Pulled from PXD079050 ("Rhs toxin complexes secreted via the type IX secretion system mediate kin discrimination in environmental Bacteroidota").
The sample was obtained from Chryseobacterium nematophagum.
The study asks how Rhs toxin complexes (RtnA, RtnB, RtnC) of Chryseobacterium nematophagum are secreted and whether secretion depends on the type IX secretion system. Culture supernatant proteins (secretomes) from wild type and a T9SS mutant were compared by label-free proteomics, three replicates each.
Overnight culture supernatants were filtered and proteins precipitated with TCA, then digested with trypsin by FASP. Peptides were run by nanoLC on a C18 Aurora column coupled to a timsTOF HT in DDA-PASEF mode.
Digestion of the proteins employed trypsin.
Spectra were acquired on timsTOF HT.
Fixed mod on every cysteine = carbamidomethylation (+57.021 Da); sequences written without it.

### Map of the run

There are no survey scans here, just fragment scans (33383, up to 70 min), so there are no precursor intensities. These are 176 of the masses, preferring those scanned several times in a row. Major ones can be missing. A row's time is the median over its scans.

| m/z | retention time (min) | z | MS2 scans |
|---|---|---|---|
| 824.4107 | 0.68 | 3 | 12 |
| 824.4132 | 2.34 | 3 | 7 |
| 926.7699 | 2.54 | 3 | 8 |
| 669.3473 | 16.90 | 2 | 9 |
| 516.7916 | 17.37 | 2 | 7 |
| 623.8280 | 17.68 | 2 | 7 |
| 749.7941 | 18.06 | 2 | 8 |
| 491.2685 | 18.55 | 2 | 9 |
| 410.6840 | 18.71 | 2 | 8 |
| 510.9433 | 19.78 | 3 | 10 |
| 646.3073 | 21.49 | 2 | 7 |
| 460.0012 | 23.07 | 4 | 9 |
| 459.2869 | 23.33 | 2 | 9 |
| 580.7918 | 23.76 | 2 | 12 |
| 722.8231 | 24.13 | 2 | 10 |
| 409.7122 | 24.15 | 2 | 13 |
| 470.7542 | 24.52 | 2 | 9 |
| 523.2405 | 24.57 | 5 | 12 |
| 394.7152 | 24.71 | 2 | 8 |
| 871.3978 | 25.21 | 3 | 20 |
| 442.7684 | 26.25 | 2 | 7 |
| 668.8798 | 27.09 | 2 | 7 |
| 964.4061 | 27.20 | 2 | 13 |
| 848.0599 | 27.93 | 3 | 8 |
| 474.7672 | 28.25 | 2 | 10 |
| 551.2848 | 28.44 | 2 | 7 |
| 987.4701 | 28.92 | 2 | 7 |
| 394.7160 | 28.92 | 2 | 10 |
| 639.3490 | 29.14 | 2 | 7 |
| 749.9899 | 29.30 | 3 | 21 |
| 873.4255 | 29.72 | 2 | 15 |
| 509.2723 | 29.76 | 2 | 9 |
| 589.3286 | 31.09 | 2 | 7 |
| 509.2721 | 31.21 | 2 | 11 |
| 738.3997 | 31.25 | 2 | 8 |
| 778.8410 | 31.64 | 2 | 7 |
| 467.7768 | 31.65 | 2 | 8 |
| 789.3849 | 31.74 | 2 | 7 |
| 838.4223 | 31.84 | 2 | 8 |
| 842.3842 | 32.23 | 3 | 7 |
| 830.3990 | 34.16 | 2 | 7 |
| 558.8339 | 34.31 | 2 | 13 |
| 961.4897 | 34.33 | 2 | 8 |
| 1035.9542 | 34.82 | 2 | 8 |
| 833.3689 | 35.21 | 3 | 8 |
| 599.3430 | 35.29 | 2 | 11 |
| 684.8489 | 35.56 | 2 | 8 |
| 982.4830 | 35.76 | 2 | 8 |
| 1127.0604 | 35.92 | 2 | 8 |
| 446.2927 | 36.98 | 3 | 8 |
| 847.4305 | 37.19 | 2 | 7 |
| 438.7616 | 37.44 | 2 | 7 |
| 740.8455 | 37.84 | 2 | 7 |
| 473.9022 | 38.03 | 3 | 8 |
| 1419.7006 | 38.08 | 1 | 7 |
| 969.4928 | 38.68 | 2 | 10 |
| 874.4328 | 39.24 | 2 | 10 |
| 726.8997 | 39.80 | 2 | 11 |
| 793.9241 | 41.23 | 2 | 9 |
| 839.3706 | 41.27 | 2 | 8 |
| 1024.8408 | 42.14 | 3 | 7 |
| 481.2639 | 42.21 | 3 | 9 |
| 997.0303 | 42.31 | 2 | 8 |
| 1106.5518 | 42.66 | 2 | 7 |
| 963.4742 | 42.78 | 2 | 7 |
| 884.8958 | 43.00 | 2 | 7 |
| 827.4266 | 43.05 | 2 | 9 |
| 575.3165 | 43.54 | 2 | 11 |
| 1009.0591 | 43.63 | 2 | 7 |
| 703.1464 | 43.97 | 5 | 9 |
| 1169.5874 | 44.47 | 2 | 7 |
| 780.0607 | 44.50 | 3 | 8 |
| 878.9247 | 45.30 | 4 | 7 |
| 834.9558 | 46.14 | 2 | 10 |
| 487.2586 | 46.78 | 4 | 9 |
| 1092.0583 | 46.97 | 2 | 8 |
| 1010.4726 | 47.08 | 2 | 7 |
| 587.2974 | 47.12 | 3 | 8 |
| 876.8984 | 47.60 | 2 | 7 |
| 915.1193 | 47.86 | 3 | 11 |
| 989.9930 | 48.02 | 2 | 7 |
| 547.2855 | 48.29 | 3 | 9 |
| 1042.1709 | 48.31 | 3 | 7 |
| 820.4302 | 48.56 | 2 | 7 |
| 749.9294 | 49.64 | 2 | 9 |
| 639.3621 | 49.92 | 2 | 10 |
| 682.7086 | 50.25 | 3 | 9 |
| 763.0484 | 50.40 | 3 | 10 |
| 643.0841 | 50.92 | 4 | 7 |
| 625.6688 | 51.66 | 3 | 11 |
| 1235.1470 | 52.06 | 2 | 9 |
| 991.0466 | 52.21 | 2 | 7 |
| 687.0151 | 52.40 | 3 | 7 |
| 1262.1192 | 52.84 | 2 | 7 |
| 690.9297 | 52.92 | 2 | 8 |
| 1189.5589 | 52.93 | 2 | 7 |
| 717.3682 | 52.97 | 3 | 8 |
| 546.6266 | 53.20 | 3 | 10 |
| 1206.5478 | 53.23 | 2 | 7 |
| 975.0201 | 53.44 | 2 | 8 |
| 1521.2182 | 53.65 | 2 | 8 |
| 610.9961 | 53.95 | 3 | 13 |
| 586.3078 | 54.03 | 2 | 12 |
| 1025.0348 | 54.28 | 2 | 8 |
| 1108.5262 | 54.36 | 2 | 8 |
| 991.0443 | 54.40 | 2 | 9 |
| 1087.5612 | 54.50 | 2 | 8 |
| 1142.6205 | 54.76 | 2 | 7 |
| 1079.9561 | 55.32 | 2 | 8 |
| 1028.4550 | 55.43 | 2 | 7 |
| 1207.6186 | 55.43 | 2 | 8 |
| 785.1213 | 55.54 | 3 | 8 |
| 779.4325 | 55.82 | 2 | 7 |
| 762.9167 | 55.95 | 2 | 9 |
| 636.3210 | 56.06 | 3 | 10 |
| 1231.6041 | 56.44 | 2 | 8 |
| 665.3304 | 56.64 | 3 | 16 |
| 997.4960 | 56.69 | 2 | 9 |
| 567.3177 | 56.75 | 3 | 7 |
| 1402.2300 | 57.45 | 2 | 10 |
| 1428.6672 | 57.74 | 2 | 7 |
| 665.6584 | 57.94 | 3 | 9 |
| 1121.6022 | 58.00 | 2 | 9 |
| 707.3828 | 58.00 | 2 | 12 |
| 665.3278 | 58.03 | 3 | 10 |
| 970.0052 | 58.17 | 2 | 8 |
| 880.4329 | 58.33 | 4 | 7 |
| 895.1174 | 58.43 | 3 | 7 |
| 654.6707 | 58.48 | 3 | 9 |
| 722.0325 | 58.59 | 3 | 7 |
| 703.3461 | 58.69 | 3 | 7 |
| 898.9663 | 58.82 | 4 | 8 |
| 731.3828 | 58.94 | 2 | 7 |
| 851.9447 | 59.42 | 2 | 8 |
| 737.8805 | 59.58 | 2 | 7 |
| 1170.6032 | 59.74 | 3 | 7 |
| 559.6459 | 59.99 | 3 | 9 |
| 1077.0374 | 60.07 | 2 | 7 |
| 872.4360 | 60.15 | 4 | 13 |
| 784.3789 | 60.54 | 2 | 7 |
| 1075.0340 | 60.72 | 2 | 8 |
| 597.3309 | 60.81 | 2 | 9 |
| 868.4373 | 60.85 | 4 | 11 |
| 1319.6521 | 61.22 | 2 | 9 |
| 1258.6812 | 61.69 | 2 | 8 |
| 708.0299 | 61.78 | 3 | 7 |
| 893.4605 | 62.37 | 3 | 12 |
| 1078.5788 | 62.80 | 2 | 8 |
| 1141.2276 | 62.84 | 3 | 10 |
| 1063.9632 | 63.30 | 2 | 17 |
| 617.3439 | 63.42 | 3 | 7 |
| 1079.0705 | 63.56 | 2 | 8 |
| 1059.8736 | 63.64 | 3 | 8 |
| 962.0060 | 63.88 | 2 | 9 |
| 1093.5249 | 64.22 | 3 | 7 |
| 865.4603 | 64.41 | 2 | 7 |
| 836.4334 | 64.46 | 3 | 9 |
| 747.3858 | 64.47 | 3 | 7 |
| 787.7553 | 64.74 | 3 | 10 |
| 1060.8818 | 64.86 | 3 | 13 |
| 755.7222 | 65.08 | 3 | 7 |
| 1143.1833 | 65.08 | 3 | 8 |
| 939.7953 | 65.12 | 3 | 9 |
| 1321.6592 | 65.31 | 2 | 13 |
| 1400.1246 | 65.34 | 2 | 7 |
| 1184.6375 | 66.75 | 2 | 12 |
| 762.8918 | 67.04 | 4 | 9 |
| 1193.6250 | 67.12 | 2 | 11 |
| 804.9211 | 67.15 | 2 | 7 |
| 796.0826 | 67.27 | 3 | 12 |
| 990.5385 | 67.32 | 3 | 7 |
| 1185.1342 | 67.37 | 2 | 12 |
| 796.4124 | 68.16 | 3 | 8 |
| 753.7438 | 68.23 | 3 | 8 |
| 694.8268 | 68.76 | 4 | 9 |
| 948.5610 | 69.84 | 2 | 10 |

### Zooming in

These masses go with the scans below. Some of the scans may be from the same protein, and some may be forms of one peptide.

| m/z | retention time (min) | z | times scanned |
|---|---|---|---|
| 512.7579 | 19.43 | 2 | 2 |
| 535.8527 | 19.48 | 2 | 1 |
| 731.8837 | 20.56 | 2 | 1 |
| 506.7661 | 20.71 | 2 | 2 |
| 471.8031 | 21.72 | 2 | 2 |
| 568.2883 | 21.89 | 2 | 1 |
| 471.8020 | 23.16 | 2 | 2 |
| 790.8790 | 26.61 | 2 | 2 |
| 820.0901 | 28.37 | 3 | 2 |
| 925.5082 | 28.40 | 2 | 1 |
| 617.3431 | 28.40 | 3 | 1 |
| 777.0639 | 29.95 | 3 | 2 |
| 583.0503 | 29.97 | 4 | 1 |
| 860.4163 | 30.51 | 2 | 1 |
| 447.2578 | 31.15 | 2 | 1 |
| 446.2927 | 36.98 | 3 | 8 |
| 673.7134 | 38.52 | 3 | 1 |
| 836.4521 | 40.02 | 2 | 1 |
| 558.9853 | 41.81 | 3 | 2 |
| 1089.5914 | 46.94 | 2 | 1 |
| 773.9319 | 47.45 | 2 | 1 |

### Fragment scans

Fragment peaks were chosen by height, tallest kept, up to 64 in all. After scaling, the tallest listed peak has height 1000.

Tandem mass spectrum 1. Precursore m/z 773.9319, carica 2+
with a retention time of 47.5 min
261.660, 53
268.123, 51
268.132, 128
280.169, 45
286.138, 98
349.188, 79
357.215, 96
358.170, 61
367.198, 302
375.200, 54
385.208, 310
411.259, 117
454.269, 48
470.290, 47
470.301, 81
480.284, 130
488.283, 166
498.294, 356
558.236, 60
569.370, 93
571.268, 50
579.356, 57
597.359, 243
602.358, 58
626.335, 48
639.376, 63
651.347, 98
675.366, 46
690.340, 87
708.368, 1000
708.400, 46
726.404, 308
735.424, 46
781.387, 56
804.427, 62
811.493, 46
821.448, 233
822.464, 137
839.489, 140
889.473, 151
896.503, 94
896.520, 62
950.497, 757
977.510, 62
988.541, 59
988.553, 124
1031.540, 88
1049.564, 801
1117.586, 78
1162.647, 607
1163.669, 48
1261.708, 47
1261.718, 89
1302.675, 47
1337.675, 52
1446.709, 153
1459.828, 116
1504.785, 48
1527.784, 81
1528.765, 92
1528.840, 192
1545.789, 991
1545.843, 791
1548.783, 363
Leading candidate: SPTVLVELGYINNK
Conf.: almost certain
Source protein: N-acetylmuramoyl-L-alanine amidase (D1632_06280, A0A3M7LB26)
Assigned peaks: b3-H2O (268.132); b3 (286.138); a4 (357.215); y3-NH3 (358.170); b4-H2O (367.198); y3 (375.200); b4 (385.208); int(PTVL) (411.259); a5 (470.301); b5-H2O (480.284); y4 (488.283); b5 (498.294); a6 (569.370); b6-H2O (579.356); b6 (597.359); int(PTVLVE) (639.376); y5 (651.347); y6 (708.368); b7-H2O (708.400); b7 (726.404); y7-NH3 (804.427); a8 (811.493); y7 (821.448); b8 (839.489); b9 (896.503); y8 (950.497); y9 (1049.564); y10 (1162.647); y11 (1261.718); y13 (1459.828)

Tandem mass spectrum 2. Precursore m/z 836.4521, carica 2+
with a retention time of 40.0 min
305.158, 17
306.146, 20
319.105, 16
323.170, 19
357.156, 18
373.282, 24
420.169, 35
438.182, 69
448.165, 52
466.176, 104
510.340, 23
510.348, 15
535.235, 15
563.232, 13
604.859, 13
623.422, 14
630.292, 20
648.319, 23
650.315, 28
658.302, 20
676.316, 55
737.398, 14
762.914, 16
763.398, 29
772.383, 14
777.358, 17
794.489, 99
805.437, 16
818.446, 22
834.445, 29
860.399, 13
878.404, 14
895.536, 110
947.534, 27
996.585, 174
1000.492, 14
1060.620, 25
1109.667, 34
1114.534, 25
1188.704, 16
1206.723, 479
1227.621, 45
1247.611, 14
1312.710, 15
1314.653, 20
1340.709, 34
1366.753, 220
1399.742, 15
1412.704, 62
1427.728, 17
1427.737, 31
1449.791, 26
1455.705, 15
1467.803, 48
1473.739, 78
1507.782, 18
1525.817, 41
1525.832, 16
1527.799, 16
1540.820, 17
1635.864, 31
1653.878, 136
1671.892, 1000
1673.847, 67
Leading candidate: FGTCPITTGNLHILK
Conf.: almost certain
Source protein: N-acetylmuramoyl-L-alanine amidase (D1632_06280, A0A3M7LB26)
Assigned peaks: b3 (306.146); y3 (373.282); a4 (438.182); b4-H2O (448.165); b4 (466.176); y4 (510.340); a5 (535.235); b5 (563.232); y5 (623.422); a6 (648.319); b12++ (650.315); b6-H2O (658.302); b6 (676.316); y14++ (762.914); b14++ (763.398); b7 (777.358); y7 (794.489); b8-H2O (860.399); b8 (878.404); y8 (895.536); y9 (996.585); y10 (1109.667); y11-H2O (1188.704); y11 (1206.723); y12 (1366.753); b13 (1412.704); y13-H2O (1449.791); y13 (1467.803); b14-H2O (1507.782); parent (1671.892)

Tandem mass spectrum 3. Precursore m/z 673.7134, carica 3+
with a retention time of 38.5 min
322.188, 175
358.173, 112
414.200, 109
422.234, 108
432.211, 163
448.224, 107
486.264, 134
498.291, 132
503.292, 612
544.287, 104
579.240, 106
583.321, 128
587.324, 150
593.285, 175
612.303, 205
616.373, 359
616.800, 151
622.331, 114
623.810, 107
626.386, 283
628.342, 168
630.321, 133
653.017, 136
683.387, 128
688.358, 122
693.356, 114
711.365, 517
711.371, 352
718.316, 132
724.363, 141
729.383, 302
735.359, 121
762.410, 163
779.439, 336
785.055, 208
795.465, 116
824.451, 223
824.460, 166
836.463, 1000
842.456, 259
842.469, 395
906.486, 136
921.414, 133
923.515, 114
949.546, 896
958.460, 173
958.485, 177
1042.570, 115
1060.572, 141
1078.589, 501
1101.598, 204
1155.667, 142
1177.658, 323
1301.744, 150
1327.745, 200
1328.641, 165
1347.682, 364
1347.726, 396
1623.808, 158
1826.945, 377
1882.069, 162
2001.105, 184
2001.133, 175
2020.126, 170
Leading candidate: ESKSPTVLVELGYINNKK
Conf.: almost certain
Source protein: N-acetylmuramoyl-L-alanine amidase (D1632_06280, A0A3M7LB26)
Assigned peaks: b4-H2O (414.200); b4 (432.211); y4-NH3 (486.264); y4 (503.292); b11-H2O++ (583.321); b6-H2O (612.303); y5 (616.373); b6 (630.321); b13-H2O++ (693.356); b7-H2O (711.365); b7 (729.383); y6-NH3 (762.410); y6 (779.439); b8-H2O (824.451); y7 (836.463); b8 (842.456); b9-H2O (923.515); y8 (949.546); y9-H2O (1060.572); y9 (1078.589); y10 (1177.658)

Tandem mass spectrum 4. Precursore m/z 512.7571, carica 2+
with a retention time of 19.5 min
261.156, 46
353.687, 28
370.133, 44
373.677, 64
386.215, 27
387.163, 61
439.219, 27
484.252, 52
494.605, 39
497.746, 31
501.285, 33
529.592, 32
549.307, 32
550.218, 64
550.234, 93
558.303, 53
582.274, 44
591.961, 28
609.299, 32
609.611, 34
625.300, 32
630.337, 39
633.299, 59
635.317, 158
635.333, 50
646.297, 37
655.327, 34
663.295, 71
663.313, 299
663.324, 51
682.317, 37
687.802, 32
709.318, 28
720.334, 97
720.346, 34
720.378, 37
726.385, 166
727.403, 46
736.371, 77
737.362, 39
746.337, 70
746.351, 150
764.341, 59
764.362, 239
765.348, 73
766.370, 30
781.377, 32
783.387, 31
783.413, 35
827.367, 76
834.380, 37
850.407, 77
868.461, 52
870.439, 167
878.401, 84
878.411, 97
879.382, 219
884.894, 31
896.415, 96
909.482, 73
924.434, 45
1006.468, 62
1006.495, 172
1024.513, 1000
Leading candidate: DRDYLTNK
Conf.: almost certain
Source protein: N-acetylmuramoyl-L-alanine amidase (D1632_06280, A0A3M7LB26)
Assigned peaks: y2 (261.156); b3-NH3 (370.133); b6-H2O++ (373.677); b3 (387.163); a5 (635.317); b5 (663.313); b6-H2O (746.351); b6 (764.362); a7 (850.407); b7 (878.401); y7 (909.482); parent (1024.513)

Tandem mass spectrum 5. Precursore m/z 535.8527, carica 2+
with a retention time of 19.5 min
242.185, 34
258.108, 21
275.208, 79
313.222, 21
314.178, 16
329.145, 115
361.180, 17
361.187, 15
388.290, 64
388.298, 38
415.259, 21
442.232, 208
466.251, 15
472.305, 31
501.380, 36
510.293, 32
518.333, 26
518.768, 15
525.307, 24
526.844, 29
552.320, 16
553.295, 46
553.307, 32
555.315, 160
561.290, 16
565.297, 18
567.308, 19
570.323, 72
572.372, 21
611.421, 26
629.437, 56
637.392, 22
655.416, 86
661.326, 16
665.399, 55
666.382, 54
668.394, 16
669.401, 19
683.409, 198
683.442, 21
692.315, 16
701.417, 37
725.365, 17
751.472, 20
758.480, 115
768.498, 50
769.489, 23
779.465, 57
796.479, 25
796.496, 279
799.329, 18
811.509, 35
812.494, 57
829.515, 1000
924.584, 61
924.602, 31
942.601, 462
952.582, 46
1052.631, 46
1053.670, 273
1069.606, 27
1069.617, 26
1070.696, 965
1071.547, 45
Leading candidate: KIAEQIIKK
Conf.: almost certain
Source protein: N-acetylmuramoyl-L-alanine amidase (D1632_06280, A0A3M7LB26)
Assigned peaks: b2 (242.185); int(EQ) (258.108); y2 (275.208); b3 (313.222); int(AEQ) (329.145); y3 (388.290); y7++ (415.259); int(IAEQ) (442.232); y4 (501.380); parent-H2O++ (526.844); b5-H2O (552.320); b5-NH3 (553.295); b5 (570.323); y5 (629.437); a6 (655.416); b6-H2O (665.399); b6-NH3 (666.382); b6 (683.409); y6 (758.480); a7 (768.498); b7-NH3 (779.465); b7 (796.496); y7-H2O (811.509); y7-NH3 (812.494); y7 (829.515); b8 (924.584); y8 (942.601); parent (1070.696)

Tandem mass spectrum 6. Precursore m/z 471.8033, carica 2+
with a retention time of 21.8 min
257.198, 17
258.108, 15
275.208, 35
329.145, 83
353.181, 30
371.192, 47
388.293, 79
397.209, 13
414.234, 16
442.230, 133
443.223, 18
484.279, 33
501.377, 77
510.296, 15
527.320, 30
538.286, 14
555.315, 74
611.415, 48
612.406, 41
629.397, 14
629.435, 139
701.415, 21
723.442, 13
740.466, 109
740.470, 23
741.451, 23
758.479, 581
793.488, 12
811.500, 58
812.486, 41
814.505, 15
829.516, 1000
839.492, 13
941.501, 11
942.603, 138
Against scan 5, the neutral mass is about 128.10 Da lighter. The peaks in common include that scan's y2, y3, y4, y5, y6 and y7. Shifted by that mass: scan 5's b5 to 442.230 (b4 here), b6 to 555.315 (b5 here).
Leading candidate: IAEQIIKK
Conf.: almost certain
Source protein: N-acetylmuramoyl-L-alanine amidase (D1632_06280, A0A3M7LB26)
Assigned peaks: y2-H2O (257.198); int(EQ) (258.108); y2 (275.208); int(AEQ) (329.145); int(EQI-H2O) (353.181); int(EQI) (371.192); y3 (388.293); a4 (414.234); b4 (442.230); int(EQII) (484.279); y4 (501.377); a5 (527.320); b5-NH3 (538.286); b5 (555.315); y5-NH3 (612.406); y5 (629.435); y6-H2O (740.466); y6-NH3 (741.451); y6 (758.479); y7-H2O (811.500); y7-NH3 (812.486); y7 (829.516); parent (942.603)

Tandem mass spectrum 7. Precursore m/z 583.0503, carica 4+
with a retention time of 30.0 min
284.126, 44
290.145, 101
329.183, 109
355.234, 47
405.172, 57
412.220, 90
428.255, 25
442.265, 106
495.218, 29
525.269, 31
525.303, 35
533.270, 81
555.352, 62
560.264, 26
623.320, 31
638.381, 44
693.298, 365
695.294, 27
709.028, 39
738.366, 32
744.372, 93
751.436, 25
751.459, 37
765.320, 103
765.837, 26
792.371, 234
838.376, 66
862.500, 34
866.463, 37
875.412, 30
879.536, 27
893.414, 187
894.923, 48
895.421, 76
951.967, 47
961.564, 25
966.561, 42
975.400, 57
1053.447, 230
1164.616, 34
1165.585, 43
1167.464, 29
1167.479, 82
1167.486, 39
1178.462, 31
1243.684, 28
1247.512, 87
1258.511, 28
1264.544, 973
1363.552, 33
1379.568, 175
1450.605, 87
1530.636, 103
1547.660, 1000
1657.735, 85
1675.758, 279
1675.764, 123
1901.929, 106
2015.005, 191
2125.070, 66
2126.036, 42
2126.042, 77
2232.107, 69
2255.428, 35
Leading candidate: VSQLLIKPADPNCTVCKDDR
Conf.: almost certain
Source protein: DUF2147 domain-containing protein (D1631_06540, A0A3M7L9J9)
Assigned peaks: int(PAD) (284.126); y2 (290.145); int(SQL) (329.183); int(QLL) (355.234); y3 (405.172); int(KPAD) (412.220); b4 (428.255); int(SQLL) (442.265); int(PADPN) (495.218); y4 (533.270); y5 (693.298); y13-H2O++ (765.320); y6 (792.371); y14++ (838.376); y7-H2O (875.412); y7 (893.414); y15++ (894.923); y15++ iso1 (895.421); y8 (1053.447); y9 (1167.486); y10-NH3 (1247.512); y10 (1264.544); y11 (1379.568); y12 (1450.605); y13-NH3 (1530.636); y13 (1547.660); y14-H2O (1657.735); y14 (1675.758); y16 (1901.929); y17 (2015.005); y18-H2O (2125.070); y18-NH3 (2126.036)

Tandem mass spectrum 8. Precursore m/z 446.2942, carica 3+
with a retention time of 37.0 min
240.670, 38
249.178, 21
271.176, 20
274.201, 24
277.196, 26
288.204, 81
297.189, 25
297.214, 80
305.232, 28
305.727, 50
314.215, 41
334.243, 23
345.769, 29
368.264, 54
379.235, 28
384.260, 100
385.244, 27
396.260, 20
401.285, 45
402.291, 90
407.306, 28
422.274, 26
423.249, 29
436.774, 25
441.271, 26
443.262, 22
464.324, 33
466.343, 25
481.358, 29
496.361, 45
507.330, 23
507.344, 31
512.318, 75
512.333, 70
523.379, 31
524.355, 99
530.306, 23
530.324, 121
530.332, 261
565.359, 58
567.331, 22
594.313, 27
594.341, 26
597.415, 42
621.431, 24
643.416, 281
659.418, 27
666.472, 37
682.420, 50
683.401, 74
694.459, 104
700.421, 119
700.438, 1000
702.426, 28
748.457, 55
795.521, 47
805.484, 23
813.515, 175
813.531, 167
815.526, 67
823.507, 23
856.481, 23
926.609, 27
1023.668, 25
Leading candidate: KGKPILGLEIIR
Conf.: almost certain
Source protein: DUF2147 domain-containing protein (D1631_06540, A0A3M7L9J9)
Assigned peaks: y2-NH3 (271.176); y2 (288.204); b3-NH3 (297.189); b3 (314.215); y3-NH3 (384.260); int(GKPI) (396.260); y3 (401.285); a5 (496.361); b5-NH3 (507.330); y4-H2O (512.318); y9++ (512.333); b5 (524.355); y4 (530.332); y5 (643.416); a7 (666.472); y6-H2O (682.420); y6-NH3 (683.401); b7 (694.459); y6 (700.438); y7-H2O (795.521); y7 (813.515); y8 (926.609); y9 (1023.668)

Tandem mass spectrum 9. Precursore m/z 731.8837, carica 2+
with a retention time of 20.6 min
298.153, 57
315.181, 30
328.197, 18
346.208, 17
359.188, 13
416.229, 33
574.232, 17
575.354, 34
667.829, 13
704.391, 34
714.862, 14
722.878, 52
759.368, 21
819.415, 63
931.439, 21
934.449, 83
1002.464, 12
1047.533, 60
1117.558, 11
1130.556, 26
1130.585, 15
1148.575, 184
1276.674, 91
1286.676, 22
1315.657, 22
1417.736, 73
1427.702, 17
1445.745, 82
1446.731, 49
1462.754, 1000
Leading candidate: WKTIDDETKQAK
Conf.: almost certain
Source protein: DUF2147 domain-containing protein (D1631_06540, A0A3M7L9J9)
Assigned peaks: b2-NH3 (298.153); b2 (315.181); y3-H2O (328.197); y3 (346.208); b3 (416.229); y5 (575.354); y6 (704.391); parent-H2O++ (722.878); b6 (759.368); y7 (819.415); y8 (934.449); y9 (1047.533); b9 (1117.558); y10-H2O (1130.556); y10 (1148.575); y11 (1276.674); parent (1462.754)

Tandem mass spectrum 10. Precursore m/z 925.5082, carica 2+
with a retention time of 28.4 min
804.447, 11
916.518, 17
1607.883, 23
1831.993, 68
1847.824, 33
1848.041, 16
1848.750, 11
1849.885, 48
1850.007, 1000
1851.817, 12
Leading candidate: EINKSQEKYEVLLTR
Conf.: less likely
Other possibilities: EINKSQEKYEVILTR (less likely)
Source protein: N-acetylmuramoyl-L-alanine amidase (D1632_06280, A0A3M7LB26), if the peptide is right
Assigned peaks (top candidate): y13++ (804.447); y13 (1607.883); parent (1850.007)

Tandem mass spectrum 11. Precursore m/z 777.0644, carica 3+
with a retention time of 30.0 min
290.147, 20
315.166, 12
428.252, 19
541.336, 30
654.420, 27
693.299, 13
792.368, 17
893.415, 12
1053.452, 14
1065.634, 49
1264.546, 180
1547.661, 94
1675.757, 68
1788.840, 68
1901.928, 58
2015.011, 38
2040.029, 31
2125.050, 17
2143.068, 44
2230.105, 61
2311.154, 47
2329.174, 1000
The same neutral mass as scan 7, at another charge and at about the same time. Recurring here: that scan's y6, y7, y8, y10, y13, y14, y16 and y17.
Leading candidate: VSQLLIKPADPNCTVCKDDR
Conf.: almost certain
Source protein: DUF2147 domain-containing protein (D1631_06540, A0A3M7L9J9)
Assigned peaks: y2 (290.147); b3 (315.166); b4 (428.252); b5 (541.336); b6 (654.420); y5 (693.299); y6 (792.368); y7 (893.415); y8 (1053.452); b10 (1065.634); y10 (1264.546); y13 (1547.661); y14 (1675.757); y15 (1788.840); y16 (1901.928); y17 (2015.011); b18 (2040.029); y18-H2O (2125.050); y18 (2143.068); y19 (2230.105); parent (2329.174)

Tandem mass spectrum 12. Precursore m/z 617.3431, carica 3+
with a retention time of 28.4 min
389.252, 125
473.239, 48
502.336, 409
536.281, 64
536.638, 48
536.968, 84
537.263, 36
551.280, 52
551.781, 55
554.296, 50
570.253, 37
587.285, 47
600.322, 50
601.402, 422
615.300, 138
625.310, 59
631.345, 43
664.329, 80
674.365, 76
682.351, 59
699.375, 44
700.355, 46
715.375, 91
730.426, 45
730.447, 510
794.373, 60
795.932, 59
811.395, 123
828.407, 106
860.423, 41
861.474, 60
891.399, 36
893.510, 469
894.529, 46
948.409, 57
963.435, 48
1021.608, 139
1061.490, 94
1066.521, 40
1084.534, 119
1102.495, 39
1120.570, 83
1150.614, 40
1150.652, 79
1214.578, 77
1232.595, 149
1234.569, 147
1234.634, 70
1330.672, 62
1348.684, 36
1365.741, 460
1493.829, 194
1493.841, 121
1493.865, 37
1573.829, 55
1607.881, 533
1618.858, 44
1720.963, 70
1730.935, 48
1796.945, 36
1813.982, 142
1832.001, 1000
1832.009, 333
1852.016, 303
Leading candidate: EINKSQEKYEVLLTR
Conf.: about even
Other possibilities: EINKSQEKYEVILTR (about even)
Source protein: N-acetylmuramoyl-L-alanine amidase (D1632_06280, A0A3M7LB26)
Assigned peaks (top candidate): y3 (389.252); int(KSQE) (473.239); y4 (502.336); b9-H2O++ (551.781); b5-H2O (554.296); y5 (601.402); b10++ (625.310); y10-NH3++ (631.345); y11-H2O++ (674.365); b6-H2O (682.351); y6 (730.447); y13-NH3++ (795.932); b7-H2O (811.395); y7 (893.510); y8 (1021.608); b9 (1120.570); y9 (1150.652); b11-H2O (1330.672); b11 (1348.684); y11 (1365.741); y12 (1493.829); y13 (1607.881); y14 (1720.963)

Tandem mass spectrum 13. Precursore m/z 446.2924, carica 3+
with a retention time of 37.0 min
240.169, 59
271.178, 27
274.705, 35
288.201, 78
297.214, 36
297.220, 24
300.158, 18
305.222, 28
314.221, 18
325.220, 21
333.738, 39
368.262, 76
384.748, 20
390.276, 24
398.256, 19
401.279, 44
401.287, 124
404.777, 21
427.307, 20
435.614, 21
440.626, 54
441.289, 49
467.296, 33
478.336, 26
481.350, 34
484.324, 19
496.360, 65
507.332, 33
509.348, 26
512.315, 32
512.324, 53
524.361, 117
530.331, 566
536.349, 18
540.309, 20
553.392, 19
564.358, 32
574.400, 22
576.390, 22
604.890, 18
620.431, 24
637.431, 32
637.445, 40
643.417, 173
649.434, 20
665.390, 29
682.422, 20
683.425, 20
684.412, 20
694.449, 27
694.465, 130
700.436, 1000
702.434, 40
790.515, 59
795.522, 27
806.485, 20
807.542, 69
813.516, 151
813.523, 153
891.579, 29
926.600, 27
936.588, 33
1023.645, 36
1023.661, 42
Same precursor as scan 8 and at about the same time. Recurring here: scan 8's y3, y4, y5, y6, y7, y8, y9 and y9++.
Leading candidate: KGKPILGLEIIR
Conf.: almost certain
Source protein: DUF2147 domain-containing protein (D1631_06540, A0A3M7L9J9)
Assigned peaks: y2-NH3 (271.178); y2 (288.201); int(GLE) (300.158); b3 (314.221); y7-H2O++ (398.256); y3 (401.287); parent-NH3+++ (440.626); a5 (496.360); b5-NH3 (507.332); y4-H2O (512.315); y9++ (512.324); b5 (524.361); y4 (530.331); y10++ (576.390); y11++ (604.890); b6 (637.445); y5 (643.417); y6-H2O (682.422); b7 (694.465); y6 (700.436); b8-NH3 (790.515); y7-H2O (795.522); b8 (807.542); y7 (813.516); y8 (926.600); b9 (936.588); y9 (1023.661)

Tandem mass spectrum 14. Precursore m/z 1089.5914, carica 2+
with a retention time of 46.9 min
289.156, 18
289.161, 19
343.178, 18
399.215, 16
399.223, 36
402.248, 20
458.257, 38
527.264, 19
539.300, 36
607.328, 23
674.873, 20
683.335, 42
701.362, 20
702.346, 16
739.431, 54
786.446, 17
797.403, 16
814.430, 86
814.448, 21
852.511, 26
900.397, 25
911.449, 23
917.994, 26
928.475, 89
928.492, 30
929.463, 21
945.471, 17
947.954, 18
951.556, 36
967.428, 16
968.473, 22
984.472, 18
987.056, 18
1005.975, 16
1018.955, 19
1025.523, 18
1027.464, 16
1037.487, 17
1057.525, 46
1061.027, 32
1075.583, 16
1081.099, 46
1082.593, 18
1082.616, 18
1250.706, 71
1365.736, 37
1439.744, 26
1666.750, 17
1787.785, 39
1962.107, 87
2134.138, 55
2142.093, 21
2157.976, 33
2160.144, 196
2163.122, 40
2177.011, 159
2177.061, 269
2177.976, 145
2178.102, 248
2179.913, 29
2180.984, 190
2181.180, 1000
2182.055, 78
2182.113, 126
Leading candidate: TDKINELNPAMVISLHINR
Conf.: almost certain
Source protein: N-acetylmuramoyl-L-alanine amidase (D1632_06280, A0A3M7LB26)
Assigned peaks: y2 (289.161); y3 (402.248); b4 (458.257); y4 (539.300); b6-H2O (683.335); y6 (739.431); b7-NH3 (797.403); b7 (814.430); y7 (852.511); b8-NH3 (911.449); b8 (928.475); y8 (951.556); b9 (1025.523); y9 (1082.616); y11 (1250.706); b13 (1439.744); y17 (1962.107)

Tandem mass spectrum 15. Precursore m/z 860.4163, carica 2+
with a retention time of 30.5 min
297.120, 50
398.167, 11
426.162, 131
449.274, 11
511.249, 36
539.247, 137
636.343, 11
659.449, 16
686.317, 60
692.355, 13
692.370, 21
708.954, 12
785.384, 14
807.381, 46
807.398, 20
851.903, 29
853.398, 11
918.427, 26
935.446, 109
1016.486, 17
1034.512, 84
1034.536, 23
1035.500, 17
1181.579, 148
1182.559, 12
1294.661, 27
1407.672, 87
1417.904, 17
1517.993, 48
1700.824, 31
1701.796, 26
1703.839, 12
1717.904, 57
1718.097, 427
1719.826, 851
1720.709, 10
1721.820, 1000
Leading candidate: (pyro)-QGQEIFVQDNESSKK
Conf.: almost certain
Source protein: N-acetylmuramoyl-L-alanine amidase (D1632_06280, A0A3M7LB26)
Assigned peaks: b3 (297.120); a4 (398.167); b4 (426.162); y4 (449.274); a5 (511.249); b5 (539.247); b6 (686.317); y6 (692.355); b7 (785.384); y7 (807.381); parent-NH3++ (851.903); y8-NH3 (918.427); y8 (935.446); y9 (1034.512); y10 (1181.579); y11 (1294.661); parent (1719.826)

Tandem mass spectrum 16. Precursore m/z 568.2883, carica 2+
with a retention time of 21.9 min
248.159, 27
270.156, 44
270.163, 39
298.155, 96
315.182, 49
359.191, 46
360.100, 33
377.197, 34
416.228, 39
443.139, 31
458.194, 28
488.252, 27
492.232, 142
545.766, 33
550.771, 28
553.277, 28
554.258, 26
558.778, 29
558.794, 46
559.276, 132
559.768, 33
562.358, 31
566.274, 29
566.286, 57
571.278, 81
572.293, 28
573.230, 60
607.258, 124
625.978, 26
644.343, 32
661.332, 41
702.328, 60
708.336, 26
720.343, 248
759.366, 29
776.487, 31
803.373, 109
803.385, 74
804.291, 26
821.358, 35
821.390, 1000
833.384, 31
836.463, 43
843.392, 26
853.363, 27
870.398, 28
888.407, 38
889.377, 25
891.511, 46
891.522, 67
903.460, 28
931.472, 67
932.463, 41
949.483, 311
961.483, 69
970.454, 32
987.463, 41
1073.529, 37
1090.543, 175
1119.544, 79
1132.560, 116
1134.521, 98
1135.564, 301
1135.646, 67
Relative to scan 9, the neutral mass is about 327.19 Da lighter. The peaks in common include that scan's b2, b3 and b6. Shifted by that mass: scan 9's y5 to 248.159 (y2 here), y6 to 377.197 (y3 here), y7 to 492.232 (y4 here), y8 to 607.258 (y5 here), y9 to 720.343 (y6 here).
Leading candidate: WKTIDDETK
Conf.: almost certain
Source protein: DUF2147 domain-containing protein (D1631_06540, A0A3M7L9J9)
Assigned peaks: y2 (248.159); b2-NH3 (298.155); b2 (315.182); y3-H2O (359.191); y3 (377.197); b3 (416.228); y4 (492.232); parent-H2O++ (559.276); parent-NH3++ (559.768); y5 (607.258); b5 (644.343); y6-H2O (702.328); y6 (720.343); b6 (759.366); y7-H2O (803.373); y7 (821.390); b7-H2O (870.398); b7 (888.407); y8-H2O (931.472); y8-NH3 (932.463); y8 (949.483); parent (1135.564)

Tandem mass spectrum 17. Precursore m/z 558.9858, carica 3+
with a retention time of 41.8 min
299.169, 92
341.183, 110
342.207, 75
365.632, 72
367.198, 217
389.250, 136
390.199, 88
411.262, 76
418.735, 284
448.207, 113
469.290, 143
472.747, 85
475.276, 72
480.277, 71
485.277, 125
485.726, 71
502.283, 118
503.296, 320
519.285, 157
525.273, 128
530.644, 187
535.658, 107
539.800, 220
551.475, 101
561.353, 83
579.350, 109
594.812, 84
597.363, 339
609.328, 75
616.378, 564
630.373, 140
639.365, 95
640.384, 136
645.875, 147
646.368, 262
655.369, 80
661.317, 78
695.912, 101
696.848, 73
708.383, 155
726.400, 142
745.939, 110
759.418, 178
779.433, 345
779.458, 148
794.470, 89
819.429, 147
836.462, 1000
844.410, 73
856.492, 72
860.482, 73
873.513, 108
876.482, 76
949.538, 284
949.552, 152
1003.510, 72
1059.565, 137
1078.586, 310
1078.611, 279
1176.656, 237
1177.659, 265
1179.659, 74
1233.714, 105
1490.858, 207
Against scan 1, the neutral mass is about 128.09 Da heavier. The peaks in common include scan 1's b6 and b7. Moved by the same mass: that scan's y3 to 503.296 (y4 here), y4 to 616.378 (y5 here), y5 to 779.433 (y6 here), y6 to 836.462 (y7 here), y7 to 949.552 (y8 here).
Leading candidate: SPTVLVELGYINNKK
Conf.: almost certain
Source protein: N-acetylmuramoyl-L-alanine amidase (D1632_06280, A0A3M7LB26)
Assigned peaks: b4-H2O (367.198); y3 (389.250); int(PTVL) (411.262); y7++ (418.735); y8++ (475.276); b5-H2O (480.277); y4 (503.296); y9++ (539.800); b6-H2O (579.350); b6 (597.363); y5 (616.378); y11++ (645.875); b7-H2O (708.383); b7 (726.400); y13++ (745.939); y6 (779.433); y14++ (794.470); y7-NH3 (819.429); y7 (836.462); y8 (949.552); b10 (1059.565); y9 (1078.586); y10 (1177.659); y13 (1490.858)

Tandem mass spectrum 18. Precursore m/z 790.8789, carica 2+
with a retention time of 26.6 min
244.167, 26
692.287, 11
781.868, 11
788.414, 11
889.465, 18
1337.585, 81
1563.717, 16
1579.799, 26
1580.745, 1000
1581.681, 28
Leading candidate: KDGDEFTGGTITDPK
Conf.: about even
Source protein: DUF2147 domain-containing protein (D1631_06540, A0A3M7L9J9), if the peptide is right
Assigned peaks: y2 (244.167); b6 (692.287); parent-H2O++ (781.868); y8 (788.414); y9 (889.465); b13 (1337.585); parent (1580.745)

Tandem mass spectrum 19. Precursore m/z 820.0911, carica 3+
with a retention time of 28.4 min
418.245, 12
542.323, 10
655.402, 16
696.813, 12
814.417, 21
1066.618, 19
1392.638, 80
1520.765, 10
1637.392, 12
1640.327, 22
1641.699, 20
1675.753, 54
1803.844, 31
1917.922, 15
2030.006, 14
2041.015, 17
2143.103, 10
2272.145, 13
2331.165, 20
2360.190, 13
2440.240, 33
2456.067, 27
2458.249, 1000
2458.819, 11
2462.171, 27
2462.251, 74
Leading candidate: VSQ(deam)LLIKPADPNCTVCKDDRK
Conf.: highly likely
Source protein: DUF2147 domain-containing protein (D1631_06540, A0A3M7L9J9)
Assigned peaks: y3 (418.245); b5 (542.323); b6 (655.402); y11++ (696.813); parent-NH3+++ (814.417); b10 (1066.618); y11 (1392.638); b14-H2O (1520.765); y14 (1675.753); y15 (1803.844); y17 (2030.006); b18 (2041.015); y18 (2143.103); y19 (2272.145); parent (2458.249)

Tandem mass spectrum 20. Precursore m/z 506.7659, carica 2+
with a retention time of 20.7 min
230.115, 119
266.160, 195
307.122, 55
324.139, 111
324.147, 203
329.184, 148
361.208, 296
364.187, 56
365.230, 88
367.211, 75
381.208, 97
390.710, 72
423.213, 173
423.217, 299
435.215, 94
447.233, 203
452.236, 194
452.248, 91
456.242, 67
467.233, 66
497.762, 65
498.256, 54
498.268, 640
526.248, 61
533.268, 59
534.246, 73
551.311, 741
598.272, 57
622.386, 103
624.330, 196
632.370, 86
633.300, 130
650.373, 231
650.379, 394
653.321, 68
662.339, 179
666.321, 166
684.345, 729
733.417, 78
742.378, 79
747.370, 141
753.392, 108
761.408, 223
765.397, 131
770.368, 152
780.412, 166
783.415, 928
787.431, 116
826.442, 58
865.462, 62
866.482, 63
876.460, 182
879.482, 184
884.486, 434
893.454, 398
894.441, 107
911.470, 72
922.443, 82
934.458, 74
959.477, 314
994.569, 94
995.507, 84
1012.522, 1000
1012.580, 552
Leading candidate: TQVWHKVD
Conf.: almost certain
Source protein: DUF2147 domain-containing protein (D1631_06540, A0A3M7L9J9)
Assigned peaks: b2 (230.115); b3 (329.184); y3 (361.208); int(HKV) (365.230); b6++ (390.710); int(VWH) (423.213); y7-H2O++ (447.233); int(WHK) (452.236); y7++ (456.242); parent-H2O++ (497.762); parent-NH3++ (498.256); y4 (498.268); int(VWHK) (551.311); y5 (684.345); y6-H2O (765.397); b6 (780.412); y6 (783.415); b7 (879.482); y7-H2O (893.454); y7-NH3 (894.441); y7 (911.470); parent (1012.522)

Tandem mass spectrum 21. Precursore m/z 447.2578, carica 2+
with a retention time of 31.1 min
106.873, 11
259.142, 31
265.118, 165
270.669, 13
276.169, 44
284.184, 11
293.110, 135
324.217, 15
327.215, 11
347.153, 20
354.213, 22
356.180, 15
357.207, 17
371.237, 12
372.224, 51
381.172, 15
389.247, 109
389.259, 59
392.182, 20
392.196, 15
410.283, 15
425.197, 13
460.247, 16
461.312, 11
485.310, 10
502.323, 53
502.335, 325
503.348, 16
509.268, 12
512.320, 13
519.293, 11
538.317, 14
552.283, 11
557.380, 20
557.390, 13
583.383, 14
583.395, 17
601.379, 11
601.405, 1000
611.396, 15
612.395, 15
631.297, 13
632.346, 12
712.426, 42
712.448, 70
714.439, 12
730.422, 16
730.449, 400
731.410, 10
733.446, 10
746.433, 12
Leading candidate: YEVLLTR
Conf.: about even
Other possibilities: YEVILTR (about even)
Source protein: N-acetylmuramoyl-L-alanine amidase (D1632_06280, A0A3M7LB26)
Assigned peaks (top candidate): y2-NH3 (259.142); a2 (265.118); y2 (276.169); b2 (293.110); y6-NH3++ (357.207); y3-H2O (371.237); y3-NH3 (372.224); y3 (389.247); b3 (392.182); y4-NH3 (485.310); y4 (502.335); y5-H2O (583.395); y5 (601.405); y6-H2O (712.426); y6 (730.449)

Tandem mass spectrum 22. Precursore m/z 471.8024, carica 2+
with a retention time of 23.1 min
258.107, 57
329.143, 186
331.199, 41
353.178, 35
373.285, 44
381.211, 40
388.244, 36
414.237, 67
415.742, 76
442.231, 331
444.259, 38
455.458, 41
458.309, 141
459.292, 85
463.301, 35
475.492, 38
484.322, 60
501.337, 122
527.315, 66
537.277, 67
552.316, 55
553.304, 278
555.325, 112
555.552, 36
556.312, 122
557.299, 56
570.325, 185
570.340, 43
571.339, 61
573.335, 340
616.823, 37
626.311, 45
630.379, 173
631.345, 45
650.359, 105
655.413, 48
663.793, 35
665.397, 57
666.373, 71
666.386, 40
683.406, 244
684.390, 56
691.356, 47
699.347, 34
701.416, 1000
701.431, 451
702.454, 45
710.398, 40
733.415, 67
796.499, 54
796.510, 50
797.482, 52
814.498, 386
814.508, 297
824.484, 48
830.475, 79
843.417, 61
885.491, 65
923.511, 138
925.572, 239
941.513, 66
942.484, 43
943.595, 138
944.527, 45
Relative to scan 5, the neutral mass is about 128.10 Da lighter. The peaks in common include that scan's b5, b6 and b7. Shifted by that mass: that scan's y4 to 373.285 (y3 here), y5 to 501.337 (y4 here), y6 to 630.379 (y5 here), y7 to 701.416 (y6 here), y8 to 814.508 (y7 here).
Leading candidate: KIAEQIIK
Conf.: almost certain
Source protein: N-acetylmuramoyl-L-alanine amidase (D1632_06280, A0A3M7LB26)
Assigned peaks: int(AEQ) (329.143); y3 (373.285); int(IAEQ) (442.231); y4-NH3 (484.322); y4 (501.337); b5-H2O (552.316); b5-NH3 (553.304); b5 (570.325); y5 (630.379); a6 (655.413); b6-H2O (665.397); b6-NH3 (666.386); b6 (683.406); y6-NH3 (684.390); y6 (701.416); b7 (796.499); y7-NH3 (797.482); y7 (814.508)

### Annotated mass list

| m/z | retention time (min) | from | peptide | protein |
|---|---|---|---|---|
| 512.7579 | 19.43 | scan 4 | DRDYLTNK | N-acetylmuramoyl-L-alanine amidase (A0A3M7LB26) |
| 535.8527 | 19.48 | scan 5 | KIAEQIIKK | N-acetylmuramoyl-L-alanine amidase (A0A3M7LB26) |
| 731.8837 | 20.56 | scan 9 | WKTIDDETKQAK | DUF2147 domain-containing protein (A0A3M7L9J9) |
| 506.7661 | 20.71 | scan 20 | TQVWHKVD | DUF2147 domain-containing protein (A0A3M7L9J9) |
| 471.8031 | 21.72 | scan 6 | IAEQIIKK | N-acetylmuramoyl-L-alanine amidase (A0A3M7LB26) |
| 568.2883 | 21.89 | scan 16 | WKTIDDETK | DUF2147 domain-containing protein (A0A3M7L9J9) |
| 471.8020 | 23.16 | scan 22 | KIAEQIIK | N-acetylmuramoyl-L-alanine amidase (A0A3M7LB26) |
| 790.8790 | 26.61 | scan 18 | KDGDEFTGGTITDPK (uncertain) | DUF2147 domain-containing protein (A0A3M7L9J9), if the peptide is right |
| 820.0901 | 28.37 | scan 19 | VSQ(deam)LLIKPADPNCTVCKDDRK | DUF2147 domain-containing protein (A0A3M7L9J9) |
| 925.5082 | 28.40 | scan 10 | EINKSQEKYEVLLTR (only a guess) | N-acetylmuramoyl-L-alanine amidase (A0A3M7LB26), if the peptide is right |
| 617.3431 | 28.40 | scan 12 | EINKSQEKYEVLLTR (I or L uncertain) | N-acetylmuramoyl-L-alanine amidase (A0A3M7LB26) |
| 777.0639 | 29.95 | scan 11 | VSQLLIKPADPNCTVCKDDR | DUF2147 domain-containing protein (A0A3M7L9J9) |
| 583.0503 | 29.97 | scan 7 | VSQLLIKPADPNCTVCKDDR | DUF2147 domain-containing protein (A0A3M7L9J9) |
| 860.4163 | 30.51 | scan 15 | (pyro)-QGQEIFVQDNESSKK | N-acetylmuramoyl-L-alanine amidase (A0A3M7LB26) |
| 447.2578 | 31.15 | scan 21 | YEVLLTR (I or L uncertain) | N-acetylmuramoyl-L-alanine amidase (A0A3M7LB26) |
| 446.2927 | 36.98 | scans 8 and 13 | KGKPILGLEIIR | DUF2147 domain-containing protein (A0A3M7L9J9) |
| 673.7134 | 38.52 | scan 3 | ESKSPTVLVELGYINNKK | N-acetylmuramoyl-L-alanine amidase (A0A3M7LB26) |
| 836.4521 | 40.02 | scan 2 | FGTCPITTGNLHILK | N-acetylmuramoyl-L-alanine amidase (A0A3M7LB26) |
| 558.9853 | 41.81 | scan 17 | SPTVLVELGYINNKK | N-acetylmuramoyl-L-alanine amidase (A0A3M7LB26) |
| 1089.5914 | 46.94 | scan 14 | TDKINELNPAMVISLHINR | N-acetylmuramoyl-L-alanine amidase (A0A3M7LB26) |
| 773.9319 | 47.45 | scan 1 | SPTVLVELGYINNK | N-acetylmuramoyl-L-alanine amidase (A0A3M7LB26) |

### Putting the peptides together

- Scans 1, 2, 3, 4, 5, 6, 12, 14, 15, 17, 21 and 22: 12 peptides of N-acetylmuramoyl-L-alanine amidase (D1632_06280, A0A3M7LB26). These scans cover residues 60-74, 86-104 and 113-176 of its 193 residues. Scan 10 may belong here too.
- Scans 7, 8, 9, 11, 13, 16, 19 and 20: 6 peptides of DUF2147 domain-containing protein (D1631_06540, A0A3M7L9J9). These scans cover residues 25-36, 53-84 and 132-139 of its 139 residues. Scan 18 may belong here too.